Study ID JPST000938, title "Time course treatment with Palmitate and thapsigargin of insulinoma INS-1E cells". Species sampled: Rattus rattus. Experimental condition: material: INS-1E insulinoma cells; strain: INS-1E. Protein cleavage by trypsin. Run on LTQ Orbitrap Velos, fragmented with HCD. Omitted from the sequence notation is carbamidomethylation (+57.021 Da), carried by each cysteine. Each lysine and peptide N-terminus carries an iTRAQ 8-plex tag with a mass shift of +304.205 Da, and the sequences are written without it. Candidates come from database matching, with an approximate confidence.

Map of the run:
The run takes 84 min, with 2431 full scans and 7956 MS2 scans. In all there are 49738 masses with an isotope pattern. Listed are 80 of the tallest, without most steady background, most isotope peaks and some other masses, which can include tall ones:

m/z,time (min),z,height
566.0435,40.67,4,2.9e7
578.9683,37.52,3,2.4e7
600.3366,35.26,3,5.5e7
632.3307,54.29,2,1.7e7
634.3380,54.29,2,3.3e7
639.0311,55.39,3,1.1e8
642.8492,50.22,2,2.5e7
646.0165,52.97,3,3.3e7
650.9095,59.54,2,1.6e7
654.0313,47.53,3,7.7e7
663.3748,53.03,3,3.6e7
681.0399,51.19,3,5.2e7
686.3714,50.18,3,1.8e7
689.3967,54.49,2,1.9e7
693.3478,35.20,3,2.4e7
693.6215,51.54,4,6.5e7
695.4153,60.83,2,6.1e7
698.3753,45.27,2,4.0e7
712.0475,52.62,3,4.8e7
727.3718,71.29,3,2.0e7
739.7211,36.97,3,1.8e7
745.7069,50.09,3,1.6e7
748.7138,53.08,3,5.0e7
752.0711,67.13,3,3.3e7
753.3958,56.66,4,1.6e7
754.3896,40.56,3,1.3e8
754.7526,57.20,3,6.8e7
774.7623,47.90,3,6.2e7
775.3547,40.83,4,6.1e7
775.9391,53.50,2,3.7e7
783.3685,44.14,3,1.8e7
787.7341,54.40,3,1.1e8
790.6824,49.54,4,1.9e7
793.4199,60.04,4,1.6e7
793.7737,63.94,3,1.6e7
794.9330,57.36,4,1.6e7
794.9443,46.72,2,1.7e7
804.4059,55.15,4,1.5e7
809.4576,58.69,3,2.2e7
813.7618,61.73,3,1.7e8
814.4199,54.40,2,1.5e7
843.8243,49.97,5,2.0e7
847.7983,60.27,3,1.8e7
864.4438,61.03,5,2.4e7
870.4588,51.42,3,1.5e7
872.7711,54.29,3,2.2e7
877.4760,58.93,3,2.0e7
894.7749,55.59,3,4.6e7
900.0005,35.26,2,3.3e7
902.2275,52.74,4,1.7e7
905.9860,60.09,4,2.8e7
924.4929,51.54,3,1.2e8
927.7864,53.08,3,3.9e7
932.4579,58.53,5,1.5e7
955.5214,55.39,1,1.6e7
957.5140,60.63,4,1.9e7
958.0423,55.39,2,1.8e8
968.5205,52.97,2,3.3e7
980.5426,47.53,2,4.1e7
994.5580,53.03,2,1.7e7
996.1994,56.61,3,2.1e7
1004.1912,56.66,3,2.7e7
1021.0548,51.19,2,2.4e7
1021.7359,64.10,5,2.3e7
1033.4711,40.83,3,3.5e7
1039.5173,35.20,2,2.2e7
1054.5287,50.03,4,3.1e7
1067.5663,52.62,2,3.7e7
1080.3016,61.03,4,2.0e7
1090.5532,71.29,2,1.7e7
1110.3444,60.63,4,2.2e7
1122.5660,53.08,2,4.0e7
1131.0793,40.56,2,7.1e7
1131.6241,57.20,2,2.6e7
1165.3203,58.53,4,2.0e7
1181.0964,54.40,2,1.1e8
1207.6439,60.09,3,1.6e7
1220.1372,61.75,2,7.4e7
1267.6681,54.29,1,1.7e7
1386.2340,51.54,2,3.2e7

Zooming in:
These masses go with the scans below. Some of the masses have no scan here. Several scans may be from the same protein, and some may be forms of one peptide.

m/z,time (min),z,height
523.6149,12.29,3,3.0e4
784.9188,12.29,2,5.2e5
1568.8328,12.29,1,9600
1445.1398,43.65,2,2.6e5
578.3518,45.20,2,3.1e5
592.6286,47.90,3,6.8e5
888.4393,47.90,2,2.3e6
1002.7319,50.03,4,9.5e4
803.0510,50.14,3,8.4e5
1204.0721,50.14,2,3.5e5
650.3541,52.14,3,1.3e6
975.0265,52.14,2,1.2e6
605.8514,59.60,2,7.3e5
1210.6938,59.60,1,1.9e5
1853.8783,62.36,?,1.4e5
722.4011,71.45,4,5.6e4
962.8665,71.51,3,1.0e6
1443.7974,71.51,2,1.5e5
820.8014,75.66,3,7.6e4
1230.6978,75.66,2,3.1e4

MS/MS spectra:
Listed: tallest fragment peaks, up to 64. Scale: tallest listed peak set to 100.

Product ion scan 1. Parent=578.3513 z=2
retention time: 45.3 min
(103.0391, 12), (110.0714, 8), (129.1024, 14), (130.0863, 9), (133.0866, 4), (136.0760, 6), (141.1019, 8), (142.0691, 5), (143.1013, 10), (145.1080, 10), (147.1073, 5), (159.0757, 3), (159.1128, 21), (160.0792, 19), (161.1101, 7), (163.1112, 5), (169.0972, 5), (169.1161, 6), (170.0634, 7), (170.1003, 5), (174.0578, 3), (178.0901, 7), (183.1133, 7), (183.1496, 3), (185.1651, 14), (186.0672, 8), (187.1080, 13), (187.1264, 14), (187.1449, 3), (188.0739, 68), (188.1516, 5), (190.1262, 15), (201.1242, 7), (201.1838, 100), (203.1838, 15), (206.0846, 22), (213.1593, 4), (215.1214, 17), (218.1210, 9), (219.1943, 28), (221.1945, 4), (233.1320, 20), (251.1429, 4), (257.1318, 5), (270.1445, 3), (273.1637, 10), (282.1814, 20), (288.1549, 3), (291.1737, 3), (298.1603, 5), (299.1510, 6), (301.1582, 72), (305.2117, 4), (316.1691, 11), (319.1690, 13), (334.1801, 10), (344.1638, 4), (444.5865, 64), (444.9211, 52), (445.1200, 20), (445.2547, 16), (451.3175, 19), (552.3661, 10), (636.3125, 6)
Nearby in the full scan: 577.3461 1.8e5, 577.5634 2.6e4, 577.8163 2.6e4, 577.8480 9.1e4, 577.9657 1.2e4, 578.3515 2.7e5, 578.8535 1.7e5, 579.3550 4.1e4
Matched peaks: -
Possible sequences: unidentified

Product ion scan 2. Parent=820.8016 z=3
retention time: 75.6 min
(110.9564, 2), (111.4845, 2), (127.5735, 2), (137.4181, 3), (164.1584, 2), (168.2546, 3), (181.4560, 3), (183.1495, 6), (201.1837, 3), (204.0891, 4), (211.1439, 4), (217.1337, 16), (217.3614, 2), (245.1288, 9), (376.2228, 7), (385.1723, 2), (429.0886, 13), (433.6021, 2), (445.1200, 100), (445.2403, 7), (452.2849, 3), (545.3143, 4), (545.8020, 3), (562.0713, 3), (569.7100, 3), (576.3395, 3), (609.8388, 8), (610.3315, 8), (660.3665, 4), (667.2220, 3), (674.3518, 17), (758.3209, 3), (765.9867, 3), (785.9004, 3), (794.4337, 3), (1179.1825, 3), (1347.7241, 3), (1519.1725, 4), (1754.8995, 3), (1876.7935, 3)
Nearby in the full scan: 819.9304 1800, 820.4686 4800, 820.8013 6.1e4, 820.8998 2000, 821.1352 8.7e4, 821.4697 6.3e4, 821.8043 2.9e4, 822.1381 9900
Matched peaks:
- y3 +PFL, 376.2228
- b2 +RD, 576.3395
- b5++ +TLL, 452.2849
- b7++ +GE, 545.3143
- b8++ +E, 609.8388
- b9 +E, 1347.7241
- b9++, 674.3518
- b3-NH3, 660.3665
- b13-NH3, 1754.8995
- b8++ iso1, 610.3315
Possible sequences:
1. RDTLLGEEELPLTSLLPFL - probable
Protein: C2 calcium-dependent domain containing 4C (C2cd4c, A0ABK0LDH7, Rattus norvegicus)

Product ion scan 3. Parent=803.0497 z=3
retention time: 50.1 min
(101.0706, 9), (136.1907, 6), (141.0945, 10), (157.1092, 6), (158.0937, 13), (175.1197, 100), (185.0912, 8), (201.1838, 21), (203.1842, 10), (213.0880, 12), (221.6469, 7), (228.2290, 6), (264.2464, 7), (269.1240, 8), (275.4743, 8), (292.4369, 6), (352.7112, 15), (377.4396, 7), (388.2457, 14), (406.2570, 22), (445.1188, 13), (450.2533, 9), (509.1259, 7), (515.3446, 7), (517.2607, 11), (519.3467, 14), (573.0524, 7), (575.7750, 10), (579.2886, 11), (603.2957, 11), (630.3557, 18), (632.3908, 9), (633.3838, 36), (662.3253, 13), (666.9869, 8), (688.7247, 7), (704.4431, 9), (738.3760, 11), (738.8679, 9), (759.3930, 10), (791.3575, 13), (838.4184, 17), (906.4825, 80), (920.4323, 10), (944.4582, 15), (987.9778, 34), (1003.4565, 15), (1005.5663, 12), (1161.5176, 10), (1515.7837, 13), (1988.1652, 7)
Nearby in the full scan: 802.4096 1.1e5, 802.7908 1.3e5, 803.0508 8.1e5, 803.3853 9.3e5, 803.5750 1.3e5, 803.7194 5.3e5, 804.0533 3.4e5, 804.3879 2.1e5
Matched peaks:
- y1 +R, 175.1197
- y3 +FQ, 450.2533
- y4 +E, 579.2886
- b1 +T, 406.2570
- b2 +L, 519.3467
- b3 +N, 633.3838
- b4 +A, 704.4431
- b6 +SD, 906.4825
- b7 +V, 1005.5663
- y1-H2O, 157.1092
- y1-NH3, 158.0937
- y5-CH4SO, 662.3253
- Q immonium, 101.0706
Possible sequences:
1. TLNASDVLSAM[+15.9949]EEM[+15.9949]EFQR - secure
Protein: DNA polymerase epsilon subunit 3 (Pole3, Q642A5, Rattus norvegicus)

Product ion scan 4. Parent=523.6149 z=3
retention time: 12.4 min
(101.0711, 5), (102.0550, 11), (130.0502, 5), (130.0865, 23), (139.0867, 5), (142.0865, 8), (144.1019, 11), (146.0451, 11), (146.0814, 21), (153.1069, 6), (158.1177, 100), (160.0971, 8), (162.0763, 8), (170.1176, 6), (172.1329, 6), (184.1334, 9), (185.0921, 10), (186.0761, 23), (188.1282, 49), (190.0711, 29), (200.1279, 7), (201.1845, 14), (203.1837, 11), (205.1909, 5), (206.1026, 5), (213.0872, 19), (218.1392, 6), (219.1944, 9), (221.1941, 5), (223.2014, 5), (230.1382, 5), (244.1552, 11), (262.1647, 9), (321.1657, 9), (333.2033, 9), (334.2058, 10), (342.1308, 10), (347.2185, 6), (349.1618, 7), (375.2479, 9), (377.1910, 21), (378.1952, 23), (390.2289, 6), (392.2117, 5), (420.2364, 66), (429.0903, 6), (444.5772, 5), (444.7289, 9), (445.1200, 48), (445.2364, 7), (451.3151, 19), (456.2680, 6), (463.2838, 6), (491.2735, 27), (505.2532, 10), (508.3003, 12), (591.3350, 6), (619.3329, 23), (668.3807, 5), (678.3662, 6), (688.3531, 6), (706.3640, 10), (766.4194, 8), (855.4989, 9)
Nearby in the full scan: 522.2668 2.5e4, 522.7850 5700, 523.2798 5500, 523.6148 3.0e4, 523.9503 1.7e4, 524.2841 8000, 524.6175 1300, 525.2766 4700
Matched peaks:
- y1 +K, 451.3151
- y4 +DEA, 766.4194
- b1 +D, 420.2364
- b2 +A, 491.2735
- b3 +Q, 619.3329
- b4 +S, 706.3640
- b4-H2O, 688.3531
- a2, 463.2838
- a3, 591.3350
- a4, 678.3662
- Q immonium, 101.0711
- E immonium, 102.0550
Possible sequences:
1. DAQSPDEAK - secure
Protein: Sister chromatid cohesion protein PDS5 homolog A (Pds5a, A4L9P7, Rattus norvegicus)

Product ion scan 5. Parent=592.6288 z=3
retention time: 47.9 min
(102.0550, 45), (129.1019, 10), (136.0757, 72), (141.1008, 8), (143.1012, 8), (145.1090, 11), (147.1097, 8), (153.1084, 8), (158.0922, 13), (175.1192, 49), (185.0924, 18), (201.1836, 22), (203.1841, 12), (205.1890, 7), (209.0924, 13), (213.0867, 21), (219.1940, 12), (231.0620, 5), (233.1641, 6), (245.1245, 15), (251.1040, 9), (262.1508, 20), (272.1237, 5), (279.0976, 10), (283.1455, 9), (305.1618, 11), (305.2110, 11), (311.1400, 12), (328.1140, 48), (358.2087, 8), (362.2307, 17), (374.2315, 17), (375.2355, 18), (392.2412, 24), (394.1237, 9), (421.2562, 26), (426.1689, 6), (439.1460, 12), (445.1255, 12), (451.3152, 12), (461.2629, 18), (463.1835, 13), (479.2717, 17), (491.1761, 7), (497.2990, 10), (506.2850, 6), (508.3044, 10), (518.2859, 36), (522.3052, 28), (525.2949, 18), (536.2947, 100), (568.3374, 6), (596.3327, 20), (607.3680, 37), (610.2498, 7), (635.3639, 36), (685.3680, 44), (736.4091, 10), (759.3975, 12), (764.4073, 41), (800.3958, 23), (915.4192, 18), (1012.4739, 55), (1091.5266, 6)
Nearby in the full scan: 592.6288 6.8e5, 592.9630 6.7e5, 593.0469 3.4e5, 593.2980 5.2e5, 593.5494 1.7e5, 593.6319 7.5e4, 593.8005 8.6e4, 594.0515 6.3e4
Matched peaks:
- y1 +R, 175.1192
- y2 +S, 262.1508
- y3 +L, 375.2355
- y4 +F, 522.3052
- y5 +Y, 685.3680
- y6 +D, 800.3958
- y7 +D, 915.4192
- y8 +P, 1012.4739
- b1 +S, 392.2412
- b2 +S, 479.2717
- b3 +G, 536.2947
- b4 +V, 635.3639
- b5 +E, 764.4073
- b8 +PDD, 1091.5266
- y1-NH3, 158.0922
- y2-NH3, 245.1245
- y3-NH3, 358.2087
- b2-H2O, 461.2629
- b3-H2O, 518.2859
- a3, 508.3044
- a4, 607.3680
- a5, 736.4091
- int PD-CO, 185.0924
- int PD, 213.0867
- int DD, 231.0620
- int DY-CO, 251.1040
- int DY, 279.0976
- int YF-CO, 283.1455
- int YF, 311.1400
- int PDD, 328.1140
- int DDY, 394.1237
- int DYF, 426.1689
- int PDDY, 491.1761
- E immonium, 102.0550
- Y immonium, 136.0757
- intact tag, 305.2110
Possible sequences:
1. SSGVEPDDYFLSR - secure
Protein: Exo/endonuclease G (Exog, A0ABK0LY75, Rattus norvegicus)

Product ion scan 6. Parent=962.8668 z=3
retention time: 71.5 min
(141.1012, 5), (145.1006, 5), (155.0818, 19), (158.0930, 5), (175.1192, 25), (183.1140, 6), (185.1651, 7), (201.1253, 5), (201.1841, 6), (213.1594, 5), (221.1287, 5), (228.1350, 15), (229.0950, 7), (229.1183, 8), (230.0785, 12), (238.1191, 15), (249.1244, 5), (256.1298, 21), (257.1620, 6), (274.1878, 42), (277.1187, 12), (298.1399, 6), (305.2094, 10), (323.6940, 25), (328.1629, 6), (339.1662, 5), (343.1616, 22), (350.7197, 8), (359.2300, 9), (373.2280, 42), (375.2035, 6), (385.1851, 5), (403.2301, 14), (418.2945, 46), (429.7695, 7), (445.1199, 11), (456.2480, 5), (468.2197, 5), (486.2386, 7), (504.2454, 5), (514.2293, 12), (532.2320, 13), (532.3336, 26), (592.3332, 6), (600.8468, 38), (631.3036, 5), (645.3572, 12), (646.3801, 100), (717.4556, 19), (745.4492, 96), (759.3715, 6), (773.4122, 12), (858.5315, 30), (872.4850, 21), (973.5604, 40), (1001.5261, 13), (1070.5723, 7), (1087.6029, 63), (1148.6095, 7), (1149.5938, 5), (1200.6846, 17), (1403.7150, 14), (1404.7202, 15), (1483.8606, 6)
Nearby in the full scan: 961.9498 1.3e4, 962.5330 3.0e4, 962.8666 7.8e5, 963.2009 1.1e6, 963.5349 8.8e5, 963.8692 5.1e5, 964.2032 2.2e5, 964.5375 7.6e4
Matched peaks:
- y1 +R, 175.1192
- y2 +V, 274.1878
- y3 +E, 403.2301
- y5 +IE, 645.3572
- y6 +Q, 773.4122
- y7 +V, 872.4850
- y8 +E, 1001.5261
- y9 +F, 1148.6095
- y12 +PGT, 1403.7150
- b1 +I, 418.2945
- b2 +N, 532.3336
- b3 +N, 646.3801
- b4 +V, 745.4492
- b5 +I, 858.5315
- b6 +D, 973.5604
- b7 +N, 1087.6029
- b8 +L, 1200.6846
- b11 +IVA, 1483.8606
- y1-NH3, 158.0930
- y2-NH3, 257.1620
- b7-NH3, 1070.5723
- a4, 717.4556
- int PG, 155.0818
- int VI-CO, 185.1651
- int ID-CO, 201.1253
- int VI, 213.1594
- int TF-CO, 221.1287
- int NL, 228.1350
- int NN, 229.0950
- int ID, 229.1183
- int DN, 230.0785
- int PGT-H2O, 238.1191
- int TF, 249.1244
- int PGT, 256.1298
- int FE, 277.1187
- int NNV, 328.1629
- int IDN, 343.1616
- int IDNL, 456.2480
- int FEVQ, 504.2454
- int PGTFE, 532.2320
- int PGTFEV, 631.3036
- intact tag, 305.2094
- y9 iso1, 1149.5938
- y12 iso1, 1404.7202
Possible sequences:
1. INNVIDNLIVAPGTFEVQIEEVR - secure
Protein: RCG62739, isoform CRA_b (rCG_62739, A6J6M3, Rattus norvegicus)

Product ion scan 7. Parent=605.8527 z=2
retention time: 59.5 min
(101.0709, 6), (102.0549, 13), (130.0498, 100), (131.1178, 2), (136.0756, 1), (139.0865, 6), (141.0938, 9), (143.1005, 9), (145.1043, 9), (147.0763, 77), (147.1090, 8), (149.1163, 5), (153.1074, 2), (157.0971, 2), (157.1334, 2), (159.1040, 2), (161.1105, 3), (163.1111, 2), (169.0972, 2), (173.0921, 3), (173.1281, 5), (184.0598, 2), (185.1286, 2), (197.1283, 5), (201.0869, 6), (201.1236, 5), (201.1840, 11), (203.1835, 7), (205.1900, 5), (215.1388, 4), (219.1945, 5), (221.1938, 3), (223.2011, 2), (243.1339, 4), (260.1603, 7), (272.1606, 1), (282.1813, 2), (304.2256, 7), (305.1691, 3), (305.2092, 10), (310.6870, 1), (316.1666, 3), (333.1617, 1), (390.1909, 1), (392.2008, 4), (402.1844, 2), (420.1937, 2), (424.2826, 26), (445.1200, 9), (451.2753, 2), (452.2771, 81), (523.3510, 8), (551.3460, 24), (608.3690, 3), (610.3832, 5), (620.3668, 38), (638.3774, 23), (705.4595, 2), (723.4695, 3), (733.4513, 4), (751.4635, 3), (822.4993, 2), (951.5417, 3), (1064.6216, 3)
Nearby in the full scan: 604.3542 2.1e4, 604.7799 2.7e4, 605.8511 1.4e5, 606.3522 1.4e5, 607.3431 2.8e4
Matched peaks:
- y1 +Q, 147.0763
- y2 +L, 260.1603
- b1 +F, 452.2771
- b2 +V, 551.3460
- b3 +S, 638.3774
- b4 +L, 751.4635
- b5 +A, 822.4993
- b6 +E, 951.5417
- b7 +L, 1064.6216
- y1-NH3, 130.0498
- y2-NH3, 243.1339
- b3-H2O, 620.3668
- b4-H2O, 733.4513
- a1, 424.2826
- a2, 523.3510
- a3, 610.3832
- a4, 723.4695
- int LA-CO, 157.1334
- int AE-CO, 173.0921
- int SL-CO, 173.1281
- int LA, 185.1286
- int AE, 201.0869
- int SL, 201.1236
- int SLA, 272.1606
- Q immonium, 101.0709
- E immonium, 102.0549
- intact tag, 305.2092
Possible sequences:
1. FVSLAELQ - secure
Protein: Epoxide hydrolase 1 (Ephx1, P07687, Rattus norvegicus)

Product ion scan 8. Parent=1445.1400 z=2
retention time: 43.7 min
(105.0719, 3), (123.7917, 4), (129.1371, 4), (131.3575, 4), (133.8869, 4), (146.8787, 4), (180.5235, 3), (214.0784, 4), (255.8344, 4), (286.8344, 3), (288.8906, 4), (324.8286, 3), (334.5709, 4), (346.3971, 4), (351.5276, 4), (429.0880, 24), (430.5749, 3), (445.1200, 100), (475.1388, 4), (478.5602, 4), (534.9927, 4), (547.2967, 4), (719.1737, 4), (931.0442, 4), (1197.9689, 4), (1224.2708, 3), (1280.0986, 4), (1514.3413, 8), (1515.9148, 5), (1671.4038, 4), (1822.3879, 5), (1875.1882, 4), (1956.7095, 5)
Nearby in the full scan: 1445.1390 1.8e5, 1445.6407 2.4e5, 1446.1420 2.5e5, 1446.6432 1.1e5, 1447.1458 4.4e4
Matched peaks: -
Possible sequences: unknown

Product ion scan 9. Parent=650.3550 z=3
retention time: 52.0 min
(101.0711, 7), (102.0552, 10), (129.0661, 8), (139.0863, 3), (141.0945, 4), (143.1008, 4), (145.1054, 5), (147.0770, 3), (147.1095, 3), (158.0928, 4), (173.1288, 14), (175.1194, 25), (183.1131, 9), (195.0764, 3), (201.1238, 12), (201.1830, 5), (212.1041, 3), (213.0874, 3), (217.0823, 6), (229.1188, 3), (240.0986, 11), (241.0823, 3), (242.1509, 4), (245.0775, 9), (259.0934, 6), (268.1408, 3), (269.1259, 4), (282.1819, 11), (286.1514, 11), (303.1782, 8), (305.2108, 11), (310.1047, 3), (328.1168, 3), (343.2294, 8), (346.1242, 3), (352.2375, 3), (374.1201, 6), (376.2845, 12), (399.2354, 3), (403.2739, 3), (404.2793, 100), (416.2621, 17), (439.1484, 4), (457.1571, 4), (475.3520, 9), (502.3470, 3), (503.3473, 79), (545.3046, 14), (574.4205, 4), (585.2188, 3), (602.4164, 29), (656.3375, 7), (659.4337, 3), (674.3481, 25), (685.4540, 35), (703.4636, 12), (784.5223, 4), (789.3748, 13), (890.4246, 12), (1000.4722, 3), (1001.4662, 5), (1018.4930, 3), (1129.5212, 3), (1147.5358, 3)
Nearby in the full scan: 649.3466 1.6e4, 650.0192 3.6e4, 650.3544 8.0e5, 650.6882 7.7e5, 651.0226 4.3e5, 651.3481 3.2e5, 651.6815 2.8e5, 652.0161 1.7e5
Matched peaks:
- y1 +R, 175.1194
- y2 +Q, 303.1782
- y3 +L, 416.2621
- y4 +E, 545.3046
- y5 +E, 674.3481
- y6 +D, 789.3748
- y7 +T, 890.4246
- y8 +Q, 1018.4930
- y9 +E, 1147.5358
- b1 +V, 404.2793
- b2 +V, 503.3473
- b3 +V, 602.4164
- b4 +T, 703.4636
- y1-NH3, 158.0928
- y2-NH3, 286.1514
- y3-NH3, 399.2354
- y5-H2O, 656.3375
- y8-H2O, 1000.4722
- y8-NH3, 1001.4662
- y9-H2O, 1129.5212
- b4-H2O, 685.4540
- b5-H2O, 784.5223
- a1, 376.2845
- a2, 475.3520
- a3, 574.4205
- int VT-CO, 173.1288
- int VT-H2O, 183.1131
- int VT, 201.1238
- int TD, 217.0823
- int VE, 229.1188
- int EE-H2O, 241.0823
- int LQ, 242.1509
- int DE, 245.0775
- int EE, 259.0934
- int TDE-H2O, 328.1168
- int TDE, 346.1242
- int DEE, 374.1201
- Q immonium, 101.0711
- E immonium, 102.0552
- intact tag, 305.2108
Possible sequences:
1. VVVTVEQTDEELQR - secure
Protein: Serine palmitoyltransferase 1 (Sptlc1, D4A2H2, Rattus norvegicus)

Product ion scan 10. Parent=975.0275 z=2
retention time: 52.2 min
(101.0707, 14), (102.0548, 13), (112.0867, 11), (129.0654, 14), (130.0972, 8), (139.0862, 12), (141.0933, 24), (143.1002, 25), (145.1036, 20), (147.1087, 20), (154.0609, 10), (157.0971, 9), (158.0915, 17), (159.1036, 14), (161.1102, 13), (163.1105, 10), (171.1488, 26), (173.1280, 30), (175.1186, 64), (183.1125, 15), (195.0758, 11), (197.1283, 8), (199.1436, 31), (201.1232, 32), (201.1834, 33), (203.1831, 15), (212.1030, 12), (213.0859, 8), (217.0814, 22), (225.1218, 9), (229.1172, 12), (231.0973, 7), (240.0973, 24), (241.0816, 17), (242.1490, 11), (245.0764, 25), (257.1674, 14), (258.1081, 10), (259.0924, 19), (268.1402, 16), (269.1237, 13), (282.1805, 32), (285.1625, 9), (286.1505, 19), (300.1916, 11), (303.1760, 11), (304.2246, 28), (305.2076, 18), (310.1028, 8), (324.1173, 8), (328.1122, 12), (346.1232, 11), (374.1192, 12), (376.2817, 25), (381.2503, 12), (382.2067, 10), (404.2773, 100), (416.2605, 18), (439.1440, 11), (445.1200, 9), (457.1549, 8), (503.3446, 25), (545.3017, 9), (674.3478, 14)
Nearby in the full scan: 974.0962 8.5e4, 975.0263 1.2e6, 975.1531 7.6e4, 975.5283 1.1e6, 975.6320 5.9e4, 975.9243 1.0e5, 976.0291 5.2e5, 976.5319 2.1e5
Same neutral mass as scan 9, in a different charge state and at about the same time. The peaks in common include scan 9's b1, b2, y1, y2, y3, y4 and y5.
Matched peaks:
- y1 +R, 175.1186
- y2 +Q, 303.1760
- y3 +L, 416.2605
- y4 +E, 545.3017
- y5 +E, 674.3478
- b1 +V, 404.2773
- b2 +V, 503.3446
- y1-NH3, 158.0915
- y2-H2O, 285.1625
- y2-NH3, 286.1505
- a1, 376.2817
- int VVT-H2O, 282.1805
- int VVT, 300.1916
- int TDE-H2O, 328.1122
- int TDE, 346.1232
- int DEE, 374.1192
- Q immonium, 101.0707
- E immonium, 102.0548
- R-NH3 immonium, 112.0867
- intact tag, 305.2076
Possible sequences:
1. VVVTVEQTDEELQR - secure
Protein: Serine palmitoyltransferase 1 (Sptlc1, D4A2H2, Rattus norvegicus)

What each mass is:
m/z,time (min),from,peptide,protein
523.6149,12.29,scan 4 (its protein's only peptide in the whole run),DAQSPDEAK,Pds5a (rests on one peptide)
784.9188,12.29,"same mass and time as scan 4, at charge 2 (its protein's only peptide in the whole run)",DAQSPDEAK,Pds5a (rests on one peptide)
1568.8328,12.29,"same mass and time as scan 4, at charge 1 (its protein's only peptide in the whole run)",DAQSPDEAK,Pds5a (rests on one peptide)
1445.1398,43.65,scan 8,unknown,-
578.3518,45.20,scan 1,unknown,-
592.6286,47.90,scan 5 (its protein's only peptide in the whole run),SSGVEPDDYFLSR,Exog (rests on one peptide)
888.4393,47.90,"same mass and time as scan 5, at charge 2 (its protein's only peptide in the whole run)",SSGVEPDDYFLSR,Exog (rests on one peptide)
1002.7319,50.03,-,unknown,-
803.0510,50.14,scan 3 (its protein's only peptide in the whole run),TLNASDVLSAM[+15.9949]EEM[+15.9949]EFQR,Pole3 (rests on one peptide)
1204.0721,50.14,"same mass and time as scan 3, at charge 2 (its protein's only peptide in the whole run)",TLNASDVLSAM[+15.9949]EEM[+15.9949]EFQR,Pole3 (rests on one peptide)
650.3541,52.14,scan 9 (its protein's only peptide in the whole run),VVVTVEQTDEELQR,Sptlc1 (rests on one peptide)
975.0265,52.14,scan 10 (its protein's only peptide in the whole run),VVVTVEQTDEELQR,Sptlc1 (rests on one peptide)
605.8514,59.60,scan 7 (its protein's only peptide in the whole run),FVSLAELQ,Ephx1 (rests on one peptide)
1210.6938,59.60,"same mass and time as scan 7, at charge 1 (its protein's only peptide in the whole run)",FVSLAELQ,Ephx1 (rests on one peptide)
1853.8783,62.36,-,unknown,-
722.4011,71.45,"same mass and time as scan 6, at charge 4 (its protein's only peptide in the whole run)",INNVIDNLIVAPGTFEVQIEEVR,"RCG62739, isoform CRA_b (A6J6M3) (rests on one peptide)"
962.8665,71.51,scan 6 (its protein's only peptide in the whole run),INNVIDNLIVAPGTFEVQIEEVR,"RCG62739, isoform CRA_b (A6J6M3) (rests on one peptide)"
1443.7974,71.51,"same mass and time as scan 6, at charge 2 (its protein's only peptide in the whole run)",INNVIDNLIVAPGTFEVQIEEVR,"RCG62739, isoform CRA_b (A6J6M3) (rests on one peptide)"
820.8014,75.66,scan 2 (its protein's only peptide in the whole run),RDTLLGEEELPLTSLLPFL,C2cd4c (rests on one peptide)
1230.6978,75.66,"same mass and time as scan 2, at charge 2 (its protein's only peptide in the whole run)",RDTLLGEEELPLTSLLPFL,C2cd4c (rests on one peptide)